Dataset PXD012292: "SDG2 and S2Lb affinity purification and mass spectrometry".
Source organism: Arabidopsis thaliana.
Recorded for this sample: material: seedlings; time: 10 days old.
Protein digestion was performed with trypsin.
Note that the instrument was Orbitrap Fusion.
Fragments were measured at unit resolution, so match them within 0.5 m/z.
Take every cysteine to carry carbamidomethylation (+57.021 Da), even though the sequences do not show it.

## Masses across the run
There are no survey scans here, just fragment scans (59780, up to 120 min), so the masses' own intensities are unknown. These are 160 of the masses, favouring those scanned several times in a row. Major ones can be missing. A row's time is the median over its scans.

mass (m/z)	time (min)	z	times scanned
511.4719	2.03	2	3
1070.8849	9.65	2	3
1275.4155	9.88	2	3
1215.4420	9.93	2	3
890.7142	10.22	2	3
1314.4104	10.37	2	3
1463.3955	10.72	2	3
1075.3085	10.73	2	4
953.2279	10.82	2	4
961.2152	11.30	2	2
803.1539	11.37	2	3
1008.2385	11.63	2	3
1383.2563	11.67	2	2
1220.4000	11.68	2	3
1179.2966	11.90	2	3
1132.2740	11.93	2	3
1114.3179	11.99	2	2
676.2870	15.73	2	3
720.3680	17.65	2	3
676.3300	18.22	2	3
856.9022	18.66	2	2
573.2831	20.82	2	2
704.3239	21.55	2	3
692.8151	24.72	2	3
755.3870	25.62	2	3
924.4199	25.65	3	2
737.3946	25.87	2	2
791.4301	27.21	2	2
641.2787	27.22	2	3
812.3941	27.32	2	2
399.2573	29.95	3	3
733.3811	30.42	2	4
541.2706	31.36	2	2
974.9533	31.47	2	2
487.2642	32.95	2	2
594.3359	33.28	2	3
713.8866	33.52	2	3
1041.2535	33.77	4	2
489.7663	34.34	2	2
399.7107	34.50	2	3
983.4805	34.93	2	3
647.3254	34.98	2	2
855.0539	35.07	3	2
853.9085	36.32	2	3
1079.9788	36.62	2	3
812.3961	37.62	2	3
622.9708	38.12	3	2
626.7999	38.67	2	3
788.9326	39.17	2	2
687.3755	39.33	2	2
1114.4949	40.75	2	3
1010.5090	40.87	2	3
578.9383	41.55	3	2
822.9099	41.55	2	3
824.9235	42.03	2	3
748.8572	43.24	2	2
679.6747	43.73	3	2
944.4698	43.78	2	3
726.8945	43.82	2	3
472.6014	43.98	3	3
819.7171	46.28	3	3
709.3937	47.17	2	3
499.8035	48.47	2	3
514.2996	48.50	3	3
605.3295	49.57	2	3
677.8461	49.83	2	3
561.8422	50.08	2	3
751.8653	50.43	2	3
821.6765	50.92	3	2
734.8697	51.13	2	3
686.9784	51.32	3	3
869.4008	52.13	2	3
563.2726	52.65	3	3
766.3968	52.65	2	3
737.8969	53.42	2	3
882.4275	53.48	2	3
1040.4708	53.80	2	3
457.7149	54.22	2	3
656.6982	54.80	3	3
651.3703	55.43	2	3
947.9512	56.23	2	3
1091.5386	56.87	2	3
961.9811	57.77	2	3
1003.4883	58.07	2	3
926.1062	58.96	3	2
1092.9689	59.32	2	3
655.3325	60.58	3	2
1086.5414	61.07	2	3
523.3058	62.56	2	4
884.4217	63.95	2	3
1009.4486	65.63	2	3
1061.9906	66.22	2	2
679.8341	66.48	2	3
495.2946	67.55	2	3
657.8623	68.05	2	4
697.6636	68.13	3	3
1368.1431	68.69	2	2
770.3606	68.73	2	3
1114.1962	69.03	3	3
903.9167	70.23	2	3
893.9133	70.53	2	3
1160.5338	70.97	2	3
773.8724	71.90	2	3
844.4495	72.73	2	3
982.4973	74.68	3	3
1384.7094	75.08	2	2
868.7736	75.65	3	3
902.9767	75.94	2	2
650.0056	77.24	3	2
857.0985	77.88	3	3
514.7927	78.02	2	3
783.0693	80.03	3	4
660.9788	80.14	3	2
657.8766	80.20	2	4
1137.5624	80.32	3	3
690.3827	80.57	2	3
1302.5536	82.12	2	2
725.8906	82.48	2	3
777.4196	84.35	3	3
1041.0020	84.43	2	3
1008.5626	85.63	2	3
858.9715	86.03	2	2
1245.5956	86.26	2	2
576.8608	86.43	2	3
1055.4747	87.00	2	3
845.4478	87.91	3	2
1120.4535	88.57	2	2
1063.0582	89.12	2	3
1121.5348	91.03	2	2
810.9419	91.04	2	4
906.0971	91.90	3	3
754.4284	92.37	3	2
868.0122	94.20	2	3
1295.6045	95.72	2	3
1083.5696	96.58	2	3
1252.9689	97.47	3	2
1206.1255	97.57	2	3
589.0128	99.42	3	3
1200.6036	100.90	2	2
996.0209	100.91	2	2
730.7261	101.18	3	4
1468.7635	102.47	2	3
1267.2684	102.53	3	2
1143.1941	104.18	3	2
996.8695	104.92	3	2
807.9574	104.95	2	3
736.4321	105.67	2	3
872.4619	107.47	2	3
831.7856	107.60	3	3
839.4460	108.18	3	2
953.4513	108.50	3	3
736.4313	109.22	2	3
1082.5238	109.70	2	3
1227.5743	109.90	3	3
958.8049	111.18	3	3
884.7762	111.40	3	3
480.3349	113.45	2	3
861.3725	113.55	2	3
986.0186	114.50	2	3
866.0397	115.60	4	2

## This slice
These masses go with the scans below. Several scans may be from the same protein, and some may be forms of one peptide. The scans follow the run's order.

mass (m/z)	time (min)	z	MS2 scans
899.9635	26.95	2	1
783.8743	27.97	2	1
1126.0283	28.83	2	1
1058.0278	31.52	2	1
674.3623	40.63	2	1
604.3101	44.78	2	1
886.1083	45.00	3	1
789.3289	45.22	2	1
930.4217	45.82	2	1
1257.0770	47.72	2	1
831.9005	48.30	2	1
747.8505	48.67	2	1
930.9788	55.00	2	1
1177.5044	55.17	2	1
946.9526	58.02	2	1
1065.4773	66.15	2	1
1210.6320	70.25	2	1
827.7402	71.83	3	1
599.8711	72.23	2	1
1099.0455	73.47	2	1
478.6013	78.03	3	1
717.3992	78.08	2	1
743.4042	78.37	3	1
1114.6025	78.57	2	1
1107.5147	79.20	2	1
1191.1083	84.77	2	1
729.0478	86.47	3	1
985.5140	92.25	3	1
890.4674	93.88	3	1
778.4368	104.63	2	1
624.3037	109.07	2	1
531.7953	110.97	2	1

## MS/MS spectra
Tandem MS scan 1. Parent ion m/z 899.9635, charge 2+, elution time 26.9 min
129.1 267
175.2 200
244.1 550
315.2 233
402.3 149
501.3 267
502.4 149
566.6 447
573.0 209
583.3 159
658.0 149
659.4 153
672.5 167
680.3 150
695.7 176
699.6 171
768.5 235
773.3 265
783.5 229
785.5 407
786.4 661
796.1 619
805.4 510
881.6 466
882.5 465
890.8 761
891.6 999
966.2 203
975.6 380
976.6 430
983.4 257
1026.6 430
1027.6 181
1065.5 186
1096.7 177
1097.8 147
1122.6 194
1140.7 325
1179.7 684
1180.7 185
Peptide candidates:
1. [+42.0106]-ASNSEKNPLLSDEKPK, probability 99%
From: Ankyrin repeat domain-containing protein 2A (AKR2A, Q9SAR5)
Fragment annotation: 129.1 (y1-H2O+); 244.1 (y2+); 315.2 (b3+); 402.3 (b4+); 501.3 (y4+); 659.4 (b6+); 699.6 (y12++); 773.3 (b7+); 890.8 (p-H2O++); 983.4 (b9+); 1026.6 (y9+); 1027.6 (y9+ isotope); 1096.7 (b10+); 1097.8 (b10+ isotope); 1122.6 (y10-H2O+); 1140.7 (y10+)

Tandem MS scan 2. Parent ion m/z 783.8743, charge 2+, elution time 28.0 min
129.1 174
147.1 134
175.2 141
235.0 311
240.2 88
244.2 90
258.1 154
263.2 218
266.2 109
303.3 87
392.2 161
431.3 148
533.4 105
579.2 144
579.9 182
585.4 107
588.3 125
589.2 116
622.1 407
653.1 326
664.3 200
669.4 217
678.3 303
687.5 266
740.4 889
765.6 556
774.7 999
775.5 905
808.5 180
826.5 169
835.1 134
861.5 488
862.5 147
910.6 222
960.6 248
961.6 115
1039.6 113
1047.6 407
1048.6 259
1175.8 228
Peptide candidates:
1. DFEQSVEAQETRK, probability 99%
From: V-type proton ATPase subunit C (VHA-C, Q9SDS7)
Fragment annotation: 129.1 (y1-H2O+); 147.1 (y1+); 263.2 (b2+); 303.3 (y2+); 392.2 (b3+); 431.3 (y7++); 533.4 (y4+); 579.2 (a5+); 588.3 (y10++); 653.1 (y11++); 774.7 (p-H2O++); 861.5 (y7+); 862.5 (y7+ isotope); 960.6 (y8+); 961.6 (y8+ isotope); 1047.6 (y9+); 1048.6 (y9+ isotope); 1175.8 (y10+)

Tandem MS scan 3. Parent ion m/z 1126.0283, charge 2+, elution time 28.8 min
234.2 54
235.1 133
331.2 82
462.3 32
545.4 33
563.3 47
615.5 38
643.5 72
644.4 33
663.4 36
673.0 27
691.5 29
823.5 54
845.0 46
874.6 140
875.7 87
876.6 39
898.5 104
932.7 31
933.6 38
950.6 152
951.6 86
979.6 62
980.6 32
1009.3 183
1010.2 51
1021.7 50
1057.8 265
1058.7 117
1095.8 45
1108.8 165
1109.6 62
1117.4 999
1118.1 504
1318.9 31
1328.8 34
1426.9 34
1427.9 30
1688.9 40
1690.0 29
Peptide candidates:
1. HPNITPGTDSHDYVNSNLNR, probability 90%
From: Polypyrimidine tract-binding protein homolog 3 (At1g43190, Q6ICX4)
Fragment annotation: 235.1 (b2+); 331.2 (b3-H2O+); 462.3 (b4+); 545.4 (b5-H2O+); 563.3 (b5+); 643.5 (b6-NH3+); 644.4 (b6-NH3+ isotope); 845.0 (y15++); 933.6 (b9+); 979.6 (y8+); 980.6 (y8+ isotope); 1009.3 (y18++); 1057.8 (y19++); 1117.4 (p-H2O++); 1318.9 (y11+); 1688.9 (y15+); 1690.0 (y15+ isotope)

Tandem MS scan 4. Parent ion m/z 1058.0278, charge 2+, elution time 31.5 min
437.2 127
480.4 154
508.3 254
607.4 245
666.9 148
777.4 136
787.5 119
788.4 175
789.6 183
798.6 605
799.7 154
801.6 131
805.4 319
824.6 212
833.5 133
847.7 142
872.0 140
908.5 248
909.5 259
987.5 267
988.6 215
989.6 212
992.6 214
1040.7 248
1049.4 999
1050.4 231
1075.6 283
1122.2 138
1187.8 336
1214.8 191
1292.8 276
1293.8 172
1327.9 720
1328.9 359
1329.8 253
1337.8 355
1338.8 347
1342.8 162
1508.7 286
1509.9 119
Peptide candidates:
1. VLSHAVSESDVSVHSTFASR, probability 90%
From: Glutamate decarboxylase 1 (GAD1, Q42521)
Fragment annotation: 437.2 (b4+); 480.4 (y4+ or a5+); 508.3 (b5+); 607.4 (b6+); 788.4 (y7-NH3+); 805.4 (y7+); 908.5 (y17++); 1049.4 (p-H2O++); 1292.8 (y12+ or b13-H2O+); 1508.7 (y14+); 1509.9 (y14+ isotope)

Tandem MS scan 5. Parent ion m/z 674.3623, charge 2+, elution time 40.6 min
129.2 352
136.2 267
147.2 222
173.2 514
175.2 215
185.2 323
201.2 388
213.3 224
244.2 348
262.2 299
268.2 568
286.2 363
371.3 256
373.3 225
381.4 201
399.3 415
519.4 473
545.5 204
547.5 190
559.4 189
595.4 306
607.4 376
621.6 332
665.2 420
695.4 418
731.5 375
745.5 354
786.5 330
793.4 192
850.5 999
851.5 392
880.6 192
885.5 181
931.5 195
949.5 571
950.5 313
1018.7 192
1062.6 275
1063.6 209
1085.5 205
Peptide candidates:
1. VSVLVGSVM[+15.9949]SEPK, probability 99%
From: hypothetical protein (AT9943_LOCUS18664, A0A7G2F6T4)
Fragment annotation: 129.2 (y1-H2O+); 147.2 (y1+); 244.2 (y2+); 268.2 (b3-H2O+); 286.2 (b3+); 371.3 (a4+); 373.3 (y3+); 381.4 (b4-H2O+); 399.3 (b4+); 607.4 (y5+); 665.2 (p-H2O++); 793.4 (y7+); 850.5 (y8+); 851.5 (y8+ isotope); 931.5 (y9-H2O+); 949.5 (y9+); 950.5 (y9+ isotope); 1062.6 (y10+); 1063.6 (y10+ isotope)

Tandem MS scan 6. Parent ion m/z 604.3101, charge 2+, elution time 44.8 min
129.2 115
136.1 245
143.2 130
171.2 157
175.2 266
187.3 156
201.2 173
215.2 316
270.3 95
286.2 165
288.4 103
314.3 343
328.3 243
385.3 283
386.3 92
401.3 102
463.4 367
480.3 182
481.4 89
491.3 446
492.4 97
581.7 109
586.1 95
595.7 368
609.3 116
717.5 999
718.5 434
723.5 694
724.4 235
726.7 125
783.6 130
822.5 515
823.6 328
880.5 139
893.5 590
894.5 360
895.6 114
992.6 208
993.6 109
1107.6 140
Peptide candidates:
1. VDVAVNEAFSR at M+1, probability 99%
From: Calmodulin-binding transcription activator 4 (CAMTA4, Q9FYG2)
Fragment annotation: 175.2 (y1+); 187.3 (a2+); 215.2 (b2+); 286.2 (a3+); 314.3 (b3+); 385.3 (b4+); 386.3 (b4+ isotope); 480.3 (y4+); 595.7 (p-NH3++); 609.3 (y5+); 723.5 (y6+); 724.4 (y6+ isotope); 822.5 (y7+); 823.6 (y7+ isotope); 893.5 (y8+); 894.5 (y8+ isotope); 992.6 (y9+); 993.6 (y9+ isotope); 1107.6 (y10+)

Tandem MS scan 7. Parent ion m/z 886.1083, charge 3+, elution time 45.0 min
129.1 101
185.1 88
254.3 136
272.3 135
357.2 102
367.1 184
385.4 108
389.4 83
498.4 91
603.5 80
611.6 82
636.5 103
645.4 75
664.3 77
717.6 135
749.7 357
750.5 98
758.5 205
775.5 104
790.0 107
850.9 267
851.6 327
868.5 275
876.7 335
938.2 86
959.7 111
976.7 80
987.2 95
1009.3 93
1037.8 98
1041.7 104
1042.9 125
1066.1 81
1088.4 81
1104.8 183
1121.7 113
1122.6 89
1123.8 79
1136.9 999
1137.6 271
Peptide candidates:
1. SPSLPTTVSSSDPHLTHAPVPM[+15.9949]EPR, probability 90%
From: hypothetical protein (AT9943_LOCUS18664, A0A7G2F6T4)
Fragment annotation: 185.1 (b2+); 254.3 (y2-H2O+ or b3-H2O+); 272.3 (y2+ or b3+); 367.1 (b4-H2O+); 385.4 (b4+); 645.4 (y5+); 749.7 (y13++); 758.5 (y21+++); 850.9 (y15++); 987.2 (y18++); 1037.8 (y19++); 1088.4 (y20++); 1136.9 (y21++)

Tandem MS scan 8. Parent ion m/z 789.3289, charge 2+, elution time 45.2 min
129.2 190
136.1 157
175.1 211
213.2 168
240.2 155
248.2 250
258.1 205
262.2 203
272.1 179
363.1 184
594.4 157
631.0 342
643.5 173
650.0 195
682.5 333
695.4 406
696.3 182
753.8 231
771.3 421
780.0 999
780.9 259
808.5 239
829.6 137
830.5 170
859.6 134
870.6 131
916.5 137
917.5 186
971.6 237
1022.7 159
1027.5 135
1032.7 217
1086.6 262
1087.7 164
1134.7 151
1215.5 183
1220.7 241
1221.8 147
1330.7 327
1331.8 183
Peptide candidates:
1. SCDEDYITCSLSK, probability 99%
From: Calmodulin-binding transcription activator 4 (CAMTA4, Q9FYG2)
Fragment annotation: 129.2 (y1-H2O+); 136.1 (imm. Y); 248.2 (b2+); 363.1 (b3+); 594.4 (y5+); 695.4 (y6+); 696.3 (y6+ isotope); 780.0 (p-H2O++); 808.5 (y7+); 971.6 (y8+); 1086.6 (y9+); 1087.7 (y9+ isotope); 1215.5 (y10+); 1330.7 (y11+); 1331.8 (y11+ isotope)

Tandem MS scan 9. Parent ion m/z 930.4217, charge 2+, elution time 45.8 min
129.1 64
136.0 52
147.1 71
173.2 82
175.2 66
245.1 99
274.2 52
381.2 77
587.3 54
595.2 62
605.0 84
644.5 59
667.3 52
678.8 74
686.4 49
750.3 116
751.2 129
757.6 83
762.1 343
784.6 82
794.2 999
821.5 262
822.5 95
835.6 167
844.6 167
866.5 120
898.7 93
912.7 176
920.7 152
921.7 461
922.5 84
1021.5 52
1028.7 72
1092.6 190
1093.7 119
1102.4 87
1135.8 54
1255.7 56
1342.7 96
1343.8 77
Peptide candidates:
1. TATPM[+15.9949]SYGDVPETLSM[+15.9949]K, probability 99%
From: Calmodulin-binding transcription activator 2 (CAMTA2, Q6NPP4)
Fragment annotation: 129.1 (y1-H2O+); 147.1 (y1+); 173.2 (b2+); 274.2 (b3+); 381.2 (y3+); 587.3 (b6-H2O+); 750.3 (b7-H2O+); 794.2 (y14++); 821.5 (y7+); 822.5 (y7+ isotope); 835.6 (y15-H2O++); 844.6 (y15++); 921.7 (p-H2O++); 1021.5 (b10-H2O+); 1092.6 (y10+); 1093.7 (y10+ isotope); 1255.7 (y11+); 1342.7 (y12+); 1343.8 (y12+ isotope)

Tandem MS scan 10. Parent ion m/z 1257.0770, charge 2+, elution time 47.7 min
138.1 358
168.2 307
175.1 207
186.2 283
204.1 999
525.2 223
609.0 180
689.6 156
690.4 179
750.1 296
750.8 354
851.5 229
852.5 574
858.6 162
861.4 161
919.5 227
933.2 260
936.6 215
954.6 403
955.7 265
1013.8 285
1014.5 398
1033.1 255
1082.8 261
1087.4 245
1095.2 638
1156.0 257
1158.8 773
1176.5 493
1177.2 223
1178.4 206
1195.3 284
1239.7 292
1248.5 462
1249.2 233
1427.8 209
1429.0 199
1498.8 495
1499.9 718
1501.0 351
Peptide candidates: no confident match

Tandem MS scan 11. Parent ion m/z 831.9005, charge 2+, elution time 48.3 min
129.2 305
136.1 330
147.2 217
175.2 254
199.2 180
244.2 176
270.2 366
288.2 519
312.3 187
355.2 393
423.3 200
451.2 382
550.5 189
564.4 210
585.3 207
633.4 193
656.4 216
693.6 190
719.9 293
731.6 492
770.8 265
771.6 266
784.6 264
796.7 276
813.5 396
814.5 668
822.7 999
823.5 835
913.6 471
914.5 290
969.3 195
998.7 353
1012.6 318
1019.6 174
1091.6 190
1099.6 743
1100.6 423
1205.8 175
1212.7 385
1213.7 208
Peptide candidates:
1. [+42.0106]-SSAYLSVEQACIHR, probability 85%
From: Small ribosomal subunit protein bS1c (RPS1, Q93VC7)
Fragment annotation: 136.1 (imm. Y); 175.2 (y1+); 199.2 (b2-H2O+); 270.2 (b3-H2O+); 288.2 (b3+); 312.3 (y2+); 423.3 (a4+); 451.2 (b4+); 550.5 (y9++); 564.4 (b5+); 585.3 (y4+); 633.4 (b6-H2O+); 656.4 (y5+); 784.6 (y6+); 822.7 (p-H2O++); 913.6 (y7+); 914.5 (y7+ isotope); 1012.6 (y8+); 1099.6 (y9+); 1100.6 (y9+ isotope); 1212.7 (y10+); 1213.7 (y10+ isotope)

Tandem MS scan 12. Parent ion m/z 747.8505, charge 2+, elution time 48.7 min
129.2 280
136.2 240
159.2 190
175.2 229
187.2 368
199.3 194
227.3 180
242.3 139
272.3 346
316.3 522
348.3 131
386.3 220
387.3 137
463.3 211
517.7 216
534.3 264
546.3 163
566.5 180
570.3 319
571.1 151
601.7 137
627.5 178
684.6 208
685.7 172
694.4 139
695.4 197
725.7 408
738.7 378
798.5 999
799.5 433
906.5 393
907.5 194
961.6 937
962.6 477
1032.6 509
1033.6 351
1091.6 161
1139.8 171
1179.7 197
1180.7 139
Peptide candidates:
1. DAEFAYGGGQINPR, probability 99%
From: Subtilisin-like protease SBT4.14 (SBT4.14, Q9LLL8)
Fragment annotation: 136.2 (imm. Y); 159.2 (a2+); 175.2 (y1+); 187.2 (b2+); 272.3 (y2+); 316.3 (b3+); 386.3 (y3+); 463.3 (b4+); 534.3 (b5+); 627.5 (y5+); 684.6 (y6+); 738.7 (p-H2O++); 798.5 (y8+); 799.5 (y8+ isotope); 961.6 (y9+); 962.6 (y9+ isotope); 1032.6 (y10+); 1033.6 (y10+ isotope); 1091.6 (b11-H2O+); 1179.7 (y11+); 1180.7 (y11+ isotope)

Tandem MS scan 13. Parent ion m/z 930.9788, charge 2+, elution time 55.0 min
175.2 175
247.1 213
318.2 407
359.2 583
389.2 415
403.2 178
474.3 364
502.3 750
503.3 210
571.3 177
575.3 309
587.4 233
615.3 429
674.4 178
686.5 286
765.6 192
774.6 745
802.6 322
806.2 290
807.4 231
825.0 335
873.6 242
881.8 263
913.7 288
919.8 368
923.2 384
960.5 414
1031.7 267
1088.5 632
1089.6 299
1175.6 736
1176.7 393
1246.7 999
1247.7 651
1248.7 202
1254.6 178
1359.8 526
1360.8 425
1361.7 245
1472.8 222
Peptide candidates:
1. M[+15.9949]VAALIASGASAGAVTDPSR, probability 99%
From: Calmodulin-binding transcription activator 4 (CAMTA4, Q9FYG2)
Fragment annotation: 175.2 (y1+); 247.1 (b2+); 318.2 (b3+); 359.2 (y3+); 389.2 (b4+); 474.3 (y4+); 502.3 (b5+); 503.3 (b5+ isotope); 575.3 (y5+); 587.4 (a6+); 615.3 (b6+); 674.4 (y6+); 686.5 (b7+); 802.6 (y8+); 873.6 (y9+); 960.5 (y10+); 1031.7 (y11+); 1088.5 (y12+); 1089.6 (y12+ isotope); 1175.6 (y13+); 1176.7 (y13+ isotope); 1246.7 (y14+); 1247.7 (y14+ isotope); 1359.8 (y15+); 1360.8 (y15+ isotope); 1472.8 (y16+)

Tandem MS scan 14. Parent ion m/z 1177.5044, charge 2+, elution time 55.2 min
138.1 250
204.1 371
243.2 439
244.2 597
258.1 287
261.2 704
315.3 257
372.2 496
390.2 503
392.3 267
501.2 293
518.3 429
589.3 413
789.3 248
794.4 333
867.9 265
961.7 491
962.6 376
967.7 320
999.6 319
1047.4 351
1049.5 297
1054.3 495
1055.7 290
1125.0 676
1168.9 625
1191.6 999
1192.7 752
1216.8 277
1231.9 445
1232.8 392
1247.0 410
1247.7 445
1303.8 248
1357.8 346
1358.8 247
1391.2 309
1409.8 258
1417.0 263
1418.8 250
Peptide candidates:
1. FDELM[+15.9949]AAANEEKEAAEAQEQN, probability 90%
From: Alba DNA/RNA-binding protein (IRP5, Q9LP53)
Fragment annotation: 243.2 (y2-H2O+); 244.2 (y2-NH3+); 261.2 (y2+); 390.2 (y3+); 392.3 (b3+); 501.2 (y4-NH3+); 518.3 (y4+); 589.3 (y5+); 789.3 (y7+); 794.4 (b7+); 1168.9 (p-H2O++)

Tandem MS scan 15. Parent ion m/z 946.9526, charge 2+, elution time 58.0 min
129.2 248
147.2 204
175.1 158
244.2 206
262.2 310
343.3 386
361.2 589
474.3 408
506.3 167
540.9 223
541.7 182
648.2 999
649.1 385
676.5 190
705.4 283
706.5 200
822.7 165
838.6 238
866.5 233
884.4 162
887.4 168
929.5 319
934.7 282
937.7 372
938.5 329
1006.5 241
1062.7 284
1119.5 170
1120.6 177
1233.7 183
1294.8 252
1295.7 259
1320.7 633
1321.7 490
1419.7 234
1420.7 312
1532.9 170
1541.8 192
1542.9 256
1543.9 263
Peptide candidates:
1. CTVLVSNLNADSIDEDK, probability 99%
From: Polypyrimidine tract-binding protein homolog 3 (At1g43190, Q6ICX4)
Fragment annotation: 129.2 (y1-H2O+); 147.2 (y1+); 244.2 (y2-H2O+ or b2-H2O+); 262.2 (y2+ or b2+); 343.3 (b3-H2O+); 361.2 (b3+); 474.3 (b4+); 506.3 (y4+); 887.4 (b8+); 937.7 (p-H2O++); 1006.5 (y9+); 1119.5 (y10+); 1233.7 (y11+); 1320.7 (y12+); 1321.7 (y12+ isotope); 1419.7 (y13+); 1532.9 (y14+)

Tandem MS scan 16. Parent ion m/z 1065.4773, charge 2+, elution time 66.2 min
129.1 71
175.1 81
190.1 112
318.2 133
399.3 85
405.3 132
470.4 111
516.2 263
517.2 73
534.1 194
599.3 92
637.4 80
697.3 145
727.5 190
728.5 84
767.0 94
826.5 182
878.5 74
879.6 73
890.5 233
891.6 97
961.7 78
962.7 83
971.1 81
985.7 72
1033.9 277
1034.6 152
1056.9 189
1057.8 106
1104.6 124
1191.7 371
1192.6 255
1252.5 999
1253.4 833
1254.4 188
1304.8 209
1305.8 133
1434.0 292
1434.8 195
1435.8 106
Peptide candidates:
1. [+42.0106]-M[+15.9949]QSEYEISTLYQEAHSR, probability 99%
From: a variant or close relative of Calmodulin-binding transcription activator 4 (CAMTA4, Q9FYG2)
Fragment annotation: 175.1 (y1+); 190.1 (b1+); 318.2 (b2+); 399.3 (y3+); 405.3 (b3+); 470.4 (y4+); 516.2 (b4-H2O+); 534.1 (b4+); 599.3 (y5+); 697.3 (b5+); 727.5 (y6+); 728.5 (y6+ isotope); 826.5 (b6+); 890.5 (y7+); 891.6 (y7+ isotope); 971.1 (y16++); 985.7 (y8-H2O+); 1104.6 (y9+); 1191.7 (y10+); 1192.6 (y10+ isotope); 1304.8 (y11+); 1305.8 (y11+ isotope); 1434.0 (y12+); 1434.8 (y12+ isotope)

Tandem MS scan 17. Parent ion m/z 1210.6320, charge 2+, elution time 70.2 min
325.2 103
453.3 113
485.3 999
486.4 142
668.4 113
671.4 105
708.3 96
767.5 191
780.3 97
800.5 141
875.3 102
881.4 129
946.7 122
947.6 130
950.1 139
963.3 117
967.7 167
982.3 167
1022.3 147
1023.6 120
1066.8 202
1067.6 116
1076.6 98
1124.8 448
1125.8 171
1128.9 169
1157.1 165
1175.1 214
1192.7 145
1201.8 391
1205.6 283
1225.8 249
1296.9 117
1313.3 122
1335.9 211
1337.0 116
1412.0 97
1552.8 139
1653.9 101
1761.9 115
Peptide candidates:
1. NPLQSQVNWQTPVQESVPLQK, probability 99%
From: Calmodulin-binding transcription activator 2 (CAMTA2, Q6NPP4)
Fragment annotation: 325.2 (b3+); 453.3 (b4+); 485.3 (y4+); 486.4 (y4+ isotope); 668.4 (b6+); 671.4 (y6+); 767.5 (b7+); 800.5 (y7+); 881.4 (b8+); 1124.8 (y10+); 1125.8 (y10+ isotope); 1201.8 (p-H2O++); 1225.8 (y11+); 1296.9 (b11+); 1653.9 (y14+)

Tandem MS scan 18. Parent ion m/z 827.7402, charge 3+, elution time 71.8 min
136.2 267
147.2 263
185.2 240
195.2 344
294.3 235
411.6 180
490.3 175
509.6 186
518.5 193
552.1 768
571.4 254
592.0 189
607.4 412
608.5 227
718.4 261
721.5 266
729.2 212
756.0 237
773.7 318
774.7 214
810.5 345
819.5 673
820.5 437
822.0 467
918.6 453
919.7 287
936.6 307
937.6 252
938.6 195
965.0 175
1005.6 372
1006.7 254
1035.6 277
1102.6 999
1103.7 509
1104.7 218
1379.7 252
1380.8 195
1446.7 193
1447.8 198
Peptide candidates:
1. GHLSLVNTNVDDNPSVTFNYFK, probability 99%
From: Protein HOTHEAD (HTH, Q9S746)
Fragment annotation: 136.2 (imm. Y); 147.2 (y1+); 195.2 (b2+); 294.3 (y2+); 490.3 (b5-H2O+); 518.5 (b10++); 552.1 (y9++); 571.4 (y4+); 607.4 (b6+); 718.4 (y5+); 721.5 (b7+); 773.7 (y13++); 819.5 (y6+); 820.5 (y6+ isotope); 822.0 (p-H2O+++); 918.6 (y7+); 919.7 (y7+ isotope); 936.6 (b9+); 1005.6 (y8+); 1006.7 (y8+ isotope); 1102.6 (y9+); 1103.7 (y9+ isotope); 1379.7 (b13+); 1380.8 (b13+ isotope); 1446.7 (y12+); 1447.8 (y12+ isotope)

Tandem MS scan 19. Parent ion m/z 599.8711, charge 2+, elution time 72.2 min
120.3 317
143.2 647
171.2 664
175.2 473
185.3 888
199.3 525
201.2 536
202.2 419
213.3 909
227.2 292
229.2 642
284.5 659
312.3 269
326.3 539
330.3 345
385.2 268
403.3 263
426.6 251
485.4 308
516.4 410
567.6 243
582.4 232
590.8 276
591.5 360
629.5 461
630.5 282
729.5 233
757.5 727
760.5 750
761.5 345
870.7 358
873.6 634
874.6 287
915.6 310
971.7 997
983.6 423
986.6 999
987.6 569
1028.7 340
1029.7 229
Peptide candidates:
1. IVLLCNVLVR, probability 90%
From: hypothetical protein (AT9943_LOCUS10479, A0A7G2EJF0)
Fragment annotation: 175.2 (y1+); 185.3 (a2+); 213.3 (b2+); 326.3 (b3+); 582.4 (y5-H2O+ or b5-NH3+); 590.8 (p-H2O++); 760.5 (y6+); 761.5 (y6+ isotope); 873.6 (y7+); 874.6 (y7+ isotope); 986.6 (y8+); 987.6 (y8+ isotope)

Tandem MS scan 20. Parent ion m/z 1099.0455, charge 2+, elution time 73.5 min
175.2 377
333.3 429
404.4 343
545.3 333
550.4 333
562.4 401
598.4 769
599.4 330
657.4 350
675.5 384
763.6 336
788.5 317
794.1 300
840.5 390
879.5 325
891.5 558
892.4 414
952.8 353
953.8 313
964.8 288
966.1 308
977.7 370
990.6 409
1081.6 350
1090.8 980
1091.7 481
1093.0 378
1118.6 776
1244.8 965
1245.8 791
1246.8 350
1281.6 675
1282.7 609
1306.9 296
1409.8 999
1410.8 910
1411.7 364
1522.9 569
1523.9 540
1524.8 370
Peptide candidates:
1. SAGFQALIQYQVQQCAASAR, probability 99%
From: Polypyrimidine tract-binding protein homolog 3 (At1g43190, Q6ICX4)
Fragment annotation: 175.2 (y1+); 333.3 (y3+); 404.4 (y4+); 545.3 (b6-NH3+); 562.4 (b6+); 657.4 (b7-H2O+); 675.5 (b7+); 763.6 (y7+); 788.5 (b8+); 891.5 (y8+); 990.6 (y9+); 1118.6 (y10+); 1281.6 (y11+); 1282.7 (y11+ isotope); 1306.9 (b12+); 1409.8 (y12+); 1410.8 (y12+ isotope); 1522.9 (y13+); 1523.9 (y13+ isotope)

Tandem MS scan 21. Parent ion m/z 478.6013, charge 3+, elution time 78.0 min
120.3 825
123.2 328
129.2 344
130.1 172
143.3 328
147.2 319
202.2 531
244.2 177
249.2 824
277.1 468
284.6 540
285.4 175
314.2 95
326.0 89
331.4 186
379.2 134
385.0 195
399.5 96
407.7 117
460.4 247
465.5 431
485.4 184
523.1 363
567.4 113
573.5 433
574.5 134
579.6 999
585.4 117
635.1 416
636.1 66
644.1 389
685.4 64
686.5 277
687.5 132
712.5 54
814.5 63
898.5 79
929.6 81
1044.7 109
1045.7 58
Peptide candidates:
1. FELDDKILEALK, probability 99%
From: Chloroplast stem-loop binding protein of 41 kDa a, chloroplastic (CSP41A, Q9LYA9)
Fragment annotation: 120.3 (imm. F); 129.2 (y1-H2O+); 147.2 (y1+); 249.2 (a2+); 277.1 (b2+); 314.2 (y3-NH3+); 331.4 (y3+); 407.7 (y7++); 460.4 (y4+); 465.5 (y8++); 523.1 (y9++); 573.5 (y5+); 574.5 (y5+ isotope); 579.6 (y10++); 644.1 (y11++); 686.5 (y6+); 687.5 (y6+ isotope); 814.5 (y7+); 929.6 (y8+); 1044.7 (y9+); 1045.7 (y9+ isotope)

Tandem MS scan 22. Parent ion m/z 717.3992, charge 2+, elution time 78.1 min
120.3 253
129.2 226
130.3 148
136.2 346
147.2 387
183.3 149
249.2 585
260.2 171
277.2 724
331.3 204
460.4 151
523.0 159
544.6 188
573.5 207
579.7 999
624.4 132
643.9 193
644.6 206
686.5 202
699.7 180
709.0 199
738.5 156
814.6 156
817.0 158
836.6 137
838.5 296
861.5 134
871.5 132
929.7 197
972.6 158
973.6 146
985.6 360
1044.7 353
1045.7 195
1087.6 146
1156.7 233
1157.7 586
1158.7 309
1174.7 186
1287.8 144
Same neutral mass as scan 21, in a different charge state and at about the same time. Recurring here: scan 21's y5+, y6+, y7+, y8+, y9+, y9++, y10++ and y11++.
Peptide candidates:
1. FELDDKILEALK, probability 99%
From: Chloroplast stem-loop binding protein of 41 kDa a, chloroplastic (CSP41A, Q9LYA9)
Fragment annotation: 129.2 (y1-H2O+); 147.2 (y1+); 249.2 (a2+); 260.2 (y2+); 277.2 (b2+); 331.3 (y3+); 460.4 (y4+); 523.0 (y9++); 573.5 (y5+); 579.7 (y10++); 643.9 (y11++); 686.5 (y6+); 814.6 (y7+); 861.5 (b7+); 929.7 (y8+); 1044.7 (y9+); 1045.7 (y9+ isotope); 1156.7 (b10-H2O+); 1157.7 (y10+); 1158.7 (y10+ isotope); 1174.7 (b10+); 1287.8 (b11+)

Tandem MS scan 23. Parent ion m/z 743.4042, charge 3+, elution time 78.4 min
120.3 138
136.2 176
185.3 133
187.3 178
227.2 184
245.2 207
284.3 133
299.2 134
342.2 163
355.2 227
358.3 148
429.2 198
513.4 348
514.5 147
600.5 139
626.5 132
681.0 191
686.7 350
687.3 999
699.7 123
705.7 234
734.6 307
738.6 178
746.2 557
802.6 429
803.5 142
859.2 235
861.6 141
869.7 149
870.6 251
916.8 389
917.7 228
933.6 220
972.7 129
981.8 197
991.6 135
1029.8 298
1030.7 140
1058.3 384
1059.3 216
Peptide candidates:
1. LGPEDLIYEASANQTLPLRK, probability 90%
From: Calmodulin-binding transcription activator 2 (CAMTA2, Q6NPP4)
Fragment annotation: 136.2 (imm. Y); 513.4 (y4+); 514.5 (y4+ isotope); 626.5 (y5+); 687.3 (b13++); 738.6 (b7+); 746.2 (y13++); 802.6 (y14++); 859.2 (y15++); 916.8 (y16++); 1029.8 (y18++); 1058.3 (y19++)

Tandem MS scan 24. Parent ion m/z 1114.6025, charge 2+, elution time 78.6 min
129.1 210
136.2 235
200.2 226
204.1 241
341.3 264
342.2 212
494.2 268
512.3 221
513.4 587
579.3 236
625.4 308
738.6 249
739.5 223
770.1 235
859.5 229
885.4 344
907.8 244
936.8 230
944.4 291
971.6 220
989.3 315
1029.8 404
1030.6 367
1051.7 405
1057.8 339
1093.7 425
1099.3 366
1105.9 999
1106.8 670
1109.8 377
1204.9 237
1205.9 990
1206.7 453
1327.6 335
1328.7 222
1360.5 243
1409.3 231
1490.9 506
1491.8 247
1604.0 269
Same neutral mass as scan 23, at another charge and at about the same time. Shared peaks include that scan's b7+, y4+ and y18++.
Peptide candidates:
1. LGPEDLIYEASANQTLPLRK, probability 90%
From: Calmodulin-binding transcription activator 2 (CAMTA2, Q6NPP4)
Fragment annotation: 136.2 (imm. Y); 494.2 (b5-H2O+); 512.3 (b5+); 513.4 (y4+); 625.4 (b6+); 738.6 (b7+); 907.8 (y16-H2O++); 1029.8 (y18++); 1105.9 (p-H2O++); 1490.9 (y13+); 1491.8 (y13+ isotope); 1604.0 (y14+)

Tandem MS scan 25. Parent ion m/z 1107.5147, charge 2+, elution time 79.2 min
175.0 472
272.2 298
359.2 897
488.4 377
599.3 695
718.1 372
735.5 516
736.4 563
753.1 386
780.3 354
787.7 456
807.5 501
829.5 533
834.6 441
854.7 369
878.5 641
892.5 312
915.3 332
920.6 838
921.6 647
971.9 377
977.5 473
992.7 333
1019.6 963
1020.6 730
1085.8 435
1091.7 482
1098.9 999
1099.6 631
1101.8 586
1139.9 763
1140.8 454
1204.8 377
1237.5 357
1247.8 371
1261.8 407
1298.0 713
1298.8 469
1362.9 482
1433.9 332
Peptide candidates:
1. [+26.0157]-FGQEEETYNIVAAHGYFGR, probability 85%
From: Photosystem II protein D1 (psbA, P83755)
Fragment annotation: 175.0 (y1+); 359.2 (b3+); 488.4 (b4+); 599.3 (y5+); 736.4 (y6+); 807.5 (y7+); 829.5 (b7-H2O+); 878.5 (y8+); 977.5 (y9+); 992.7 (y17++); 1098.9 (p-H2O++); 1204.8 (y11+); 1237.5 (b10+)

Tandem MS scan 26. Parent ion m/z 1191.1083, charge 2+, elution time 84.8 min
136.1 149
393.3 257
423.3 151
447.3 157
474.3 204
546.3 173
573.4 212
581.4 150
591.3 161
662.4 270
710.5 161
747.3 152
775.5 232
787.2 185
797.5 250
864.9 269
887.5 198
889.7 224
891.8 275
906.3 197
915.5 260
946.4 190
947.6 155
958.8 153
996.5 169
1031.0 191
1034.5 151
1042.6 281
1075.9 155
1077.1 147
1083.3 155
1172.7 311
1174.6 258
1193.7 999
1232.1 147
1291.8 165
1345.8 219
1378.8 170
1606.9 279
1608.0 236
Peptide candidates:
1. SFGEAVAINNSVPQGLSSSIFTR, probability 90%
From: Aldehyde dehydrogenase family 7 member B4 (ALDH7B4, Q9SYG7)
Fragment annotation: 393.3 (a4+); 423.3 (y3+); 474.3 (b5-H2O+); 573.4 (b6-H2O+); 591.3 (b6+); 662.4 (b7+); 710.5 (y6+); 747.3 (y14++); 775.5 (b8+); 797.5 (y7+); 889.7 (b9+); 1172.7 (b12-NH3+); 1174.6 (y11-H2O+); 1291.8 (y12+); 1378.8 (y13+); 1606.9 (y15+); 1608.0 (y15+ isotope)

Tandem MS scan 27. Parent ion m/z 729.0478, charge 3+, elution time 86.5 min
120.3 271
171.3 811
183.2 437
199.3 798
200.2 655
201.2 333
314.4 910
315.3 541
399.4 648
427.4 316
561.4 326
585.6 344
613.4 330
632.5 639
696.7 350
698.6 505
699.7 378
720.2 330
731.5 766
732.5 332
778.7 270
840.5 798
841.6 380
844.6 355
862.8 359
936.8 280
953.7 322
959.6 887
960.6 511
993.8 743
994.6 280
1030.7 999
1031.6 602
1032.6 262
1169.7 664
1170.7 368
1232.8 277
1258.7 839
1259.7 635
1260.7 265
Peptide candidates:
1. AQDFSQILISEIGSGDHLVR, probability 90%
From: Sporulation-specific protein (At1g22060, F4HZS8)
Fragment annotation: 120.3 (imm. F); 183.2 (b2-NH3+); 585.6 (y11++); 698.6 (y13++); 840.5 (y8+); 841.6 (y8+ isotope); 862.8 (y16++); 953.7 (y9+); 993.8 (y18++); 1169.7 (y11+); 1170.7 (y11+ isotope); 1232.8 (b11+)

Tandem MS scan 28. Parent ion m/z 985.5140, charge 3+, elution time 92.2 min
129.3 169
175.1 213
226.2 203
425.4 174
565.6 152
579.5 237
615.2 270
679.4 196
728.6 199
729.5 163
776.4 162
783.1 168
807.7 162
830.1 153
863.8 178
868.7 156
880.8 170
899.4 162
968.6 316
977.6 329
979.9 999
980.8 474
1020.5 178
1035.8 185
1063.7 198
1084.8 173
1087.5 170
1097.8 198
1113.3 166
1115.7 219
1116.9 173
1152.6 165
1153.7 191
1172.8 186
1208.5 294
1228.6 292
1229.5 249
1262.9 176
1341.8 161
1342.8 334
Peptide candidates:
1. ERVFQQALQGAIGTLNSCLSNELHLR, probability 90%
From: ATP synthase subunit b, chloroplastic (atpF, P56759)
Fragment annotation: 175.1 (y1+); 425.4 (y3+); 579.5 (b10++); 615.2 (b11++ or y10++); 728.6 (y12++); 863.8 (y15++ or b16++); 899.4 (y16++); 979.9 (p-H2O+++); 1087.5 (b20++); 1228.6 (y10+ or b11+); 1341.8 (b12+); 1342.8 (y11+)

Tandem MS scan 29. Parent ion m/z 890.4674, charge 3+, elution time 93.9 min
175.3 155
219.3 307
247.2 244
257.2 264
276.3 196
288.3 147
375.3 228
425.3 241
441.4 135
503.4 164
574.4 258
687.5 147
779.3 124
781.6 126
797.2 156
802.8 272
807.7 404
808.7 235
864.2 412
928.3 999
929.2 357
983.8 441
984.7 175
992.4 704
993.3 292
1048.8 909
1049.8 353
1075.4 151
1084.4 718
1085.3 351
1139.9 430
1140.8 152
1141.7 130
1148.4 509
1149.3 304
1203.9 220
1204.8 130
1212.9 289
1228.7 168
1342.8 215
Against scan 28, this peptide measures about 285.14 Da lighter. Recurring here: scan 28's y1+, y3+ and y11+.
Peptide candidates:
1. VFQQALQGAIGTLNSCLSNELHLR, probability 99%
From: ATP synthase subunit b, chloroplastic (atpF, P56759)
Fragment annotation: 175.3 (y1+); 219.3 (a2+); 247.2 (b2+); 288.3 (y2+); 375.3 (b3+); 425.3 (y3+); 503.4 (b4+); 574.4 (b5+); 687.5 (b6+); 779.3 (y13++); 781.6 (y6+); 807.7 (y14++); 864.2 (y15++); 928.3 (y17++); 992.4 (y18++); 1048.8 (y19++); 1084.4 (y20++); 1141.7 (y9+); 1148.4 (y21++); 1228.7 (y10+); 1342.8 (y11+)

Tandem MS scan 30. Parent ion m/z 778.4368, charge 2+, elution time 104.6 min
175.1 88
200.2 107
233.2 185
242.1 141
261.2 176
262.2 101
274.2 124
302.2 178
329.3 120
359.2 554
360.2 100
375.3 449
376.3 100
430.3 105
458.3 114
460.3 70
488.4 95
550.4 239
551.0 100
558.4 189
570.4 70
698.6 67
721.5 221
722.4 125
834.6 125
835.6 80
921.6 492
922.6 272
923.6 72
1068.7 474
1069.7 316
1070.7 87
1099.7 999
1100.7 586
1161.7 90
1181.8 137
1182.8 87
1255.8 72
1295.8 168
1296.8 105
Peptide candidates:
1. LFNLFSLYGNIVR, probability 99%
From: Polypyrimidine tract-binding protein homolog 3 (At1g43190, Q6ICX4)
Fragment annotation: 175.1 (y1+); 233.2 (a2+); 261.2 (b2+); 274.2 (y2+); 375.3 (b3+); 376.3 (b3+ isotope); 460.3 (a4+); 488.4 (b4+); 558.4 (y5+); 721.5 (y6+); 834.6 (y7+); 835.6 (b7+); 921.6 (y8+); 922.6 (y8+ isotope); 1068.7 (y9+); 1069.7 (y9+ isotope); 1181.8 (y10+); 1182.8 (y10+ isotope); 1295.8 (y11+); 1296.8 (y11+ isotope)

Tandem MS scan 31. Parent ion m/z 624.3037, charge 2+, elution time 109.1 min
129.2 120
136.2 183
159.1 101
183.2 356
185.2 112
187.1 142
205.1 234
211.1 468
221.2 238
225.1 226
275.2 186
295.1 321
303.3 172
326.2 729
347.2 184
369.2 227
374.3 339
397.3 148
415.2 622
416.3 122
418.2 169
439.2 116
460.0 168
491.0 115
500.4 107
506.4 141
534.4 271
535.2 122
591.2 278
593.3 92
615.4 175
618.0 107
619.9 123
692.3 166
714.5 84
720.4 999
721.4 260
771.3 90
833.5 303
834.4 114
Peptide candidates:
1. [+26.0157]-IYACGELPLDA, probability 90%
From: Peptidyl-prolyl cis-trans isomerase CYP20-3, chloroplastic (CYP20-3, P34791)
Fragment annotation: 136.2 (imm. Y); 187.1 (y2-H2O+); 205.1 (y2+); 275.2 (a2+); 303.3 (b2+); 374.3 (b3+); 397.3 (y4-H2O+); 415.2 (y4+); 416.3 (y4+ isotope); 534.4 (b4+); 535.2 (b4+ isotope); 591.2 (b5+); 615.4 (p-H2O++); 692.3 (a6+); 714.5 (y7+); 720.4 (b6+); 721.4 (b6+ isotope); 833.5 (b7+); 834.4 (b7+ isotope)

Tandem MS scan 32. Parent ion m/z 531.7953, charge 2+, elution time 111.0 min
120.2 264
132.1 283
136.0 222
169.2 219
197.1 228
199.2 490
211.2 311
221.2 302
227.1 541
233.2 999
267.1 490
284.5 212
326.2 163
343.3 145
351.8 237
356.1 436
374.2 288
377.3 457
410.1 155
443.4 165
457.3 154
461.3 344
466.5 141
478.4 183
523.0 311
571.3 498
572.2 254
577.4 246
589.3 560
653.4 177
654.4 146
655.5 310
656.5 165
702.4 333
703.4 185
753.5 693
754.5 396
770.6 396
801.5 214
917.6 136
Peptide candidates:
1. [+26.0157]-ISFSQLQTI, probability 85%
From: Polypyrimidine tract-binding protein homolog 3 (At1g43190, Q6ICX4)
Fragment annotation: 120.2 (imm. F); 132.1 (y1+); 199.2 (a2+); 227.1 (b2+); 233.2 (y2+); 343.3 (y3-H2O+); 356.1 (b3-H2O+); 374.2 (b3+); 457.3 (y4-NH3+); 461.3 (b4+); 523.0 (p-H2O++); 571.3 (b5-H2O+); 589.3 (b5+); 702.4 (b6+); 703.4 (b6+ isotope)

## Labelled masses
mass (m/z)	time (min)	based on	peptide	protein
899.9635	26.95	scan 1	[+42.0106]-ASNSEKNPLLSDEKPK	AKR2A
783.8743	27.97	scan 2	DFEQSVEAQETRK	VHA-C
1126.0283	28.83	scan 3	HPNITPGTDSHDYVNSNLNR	At1g43190
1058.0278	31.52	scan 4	VLSHAVSESDVSVHSTFASR	GAD1
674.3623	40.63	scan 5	VSVLVGSVM[+15.9949]SEPK	hypothetical protein (A0A7G2F6T4)
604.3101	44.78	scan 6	VDVAVNEAFSR at M+1	CAMTA4
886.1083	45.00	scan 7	SPSLPTTVSSSDPHLTHAPVPM[+15.9949]EPR	hypothetical protein (A0A7G2F6T4)
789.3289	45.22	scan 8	SCDEDYITCSLSK	CAMTA4
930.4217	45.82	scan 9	TATPM[+15.9949]SYGDVPETLSM[+15.9949]K	CAMTA2
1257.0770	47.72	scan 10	unassigned	-
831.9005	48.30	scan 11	[+42.0106]-SSAYLSVEQACIHR	RPS1
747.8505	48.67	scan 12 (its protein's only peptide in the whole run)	DAEFAYGGGQINPR	SBT4.14 (rests on one peptide)
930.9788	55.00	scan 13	M[+15.9949]VAALIASGASAGAVTDPSR	CAMTA4
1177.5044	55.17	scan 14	FDELM[+15.9949]AAANEEKEAAEAQEQN	IRP5
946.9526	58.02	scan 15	CTVLVSNLNADSIDEDK	At1g43190
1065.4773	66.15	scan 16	[+42.0106]-M[+15.9949]QSEYEISTLYQEAHSR	a variant or close relative of CAMTA4
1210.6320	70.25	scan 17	NPLQSQVNWQTPVQESVPLQK	CAMTA2
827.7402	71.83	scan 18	GHLSLVNTNVDDNPSVTFNYFK	HTH
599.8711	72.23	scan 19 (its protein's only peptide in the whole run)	IVLLCNVLVR	hypothetical protein (A0A7G2EJF0) (rests on one peptide)
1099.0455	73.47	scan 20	SAGFQALIQYQVQQCAASAR	At1g43190
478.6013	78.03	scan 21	FELDDKILEALK	CSP41A
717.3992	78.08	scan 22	FELDDKILEALK	CSP41A
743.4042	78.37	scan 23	LGPEDLIYEASANQTLPLRK	CAMTA2
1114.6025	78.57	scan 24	LGPEDLIYEASANQTLPLRK	CAMTA2
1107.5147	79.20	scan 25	[+26.0157]-FGQEEETYNIVAAHGYFGR	psbA
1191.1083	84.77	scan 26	SFGEAVAINNSVPQGLSSSIFTR	ALDH7B4
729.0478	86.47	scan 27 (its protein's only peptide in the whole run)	AQDFSQILISEIGSGDHLVR	Sporulation-specific protein (F4HZS8) (rests on one peptide)
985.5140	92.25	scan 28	ERVFQQALQGAIGTLNSCLSNELHLR	atpF
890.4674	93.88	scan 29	VFQQALQGAIGTLNSCLSNELHLR	atpF
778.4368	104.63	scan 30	LFNLFSLYGNIVR	At1g43190
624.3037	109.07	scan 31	[+26.0157]-IYACGELPLDA	CYP20-3
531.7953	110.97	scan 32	[+26.0157]-ISFSQLQTI	At1g43190

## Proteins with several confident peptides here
- Scans 3, 15, 20, 30 and 32: 5 peptides of Polypyrimidine tract-binding protein homolog 3 (At1g43190, Q6ICX4). These scans cover residues 136-155, 245-274, 319-338 and 424-432 of its 432 residues.
- Scans 5 and 7: 2 peptides of hypothetical protein (AT9943_LOCUS18664, A0A7G2F6T4). These scans cover residues 127-151 and 380-392 of its 966 residues.
- Scans 6, 8, 13 and 16: 4 peptides of Calmodulin-binding transcription activator 4 (CAMTA4, Q9FYG2) or of its close relatives.
- Scans 9, 17, 23 and 24: 3 peptides of Calmodulin-binding transcription activator 2 (CAMTA2, Q6NPP4). These scans cover residues 299-319, 377-396 and 790-806 of its 1050 residues.
- Scans 28 and 29: 2 peptides of ATP synthase subunit b, chloroplastic (atpF, P56759). These scans cover residues 142-167 of its 184 residues.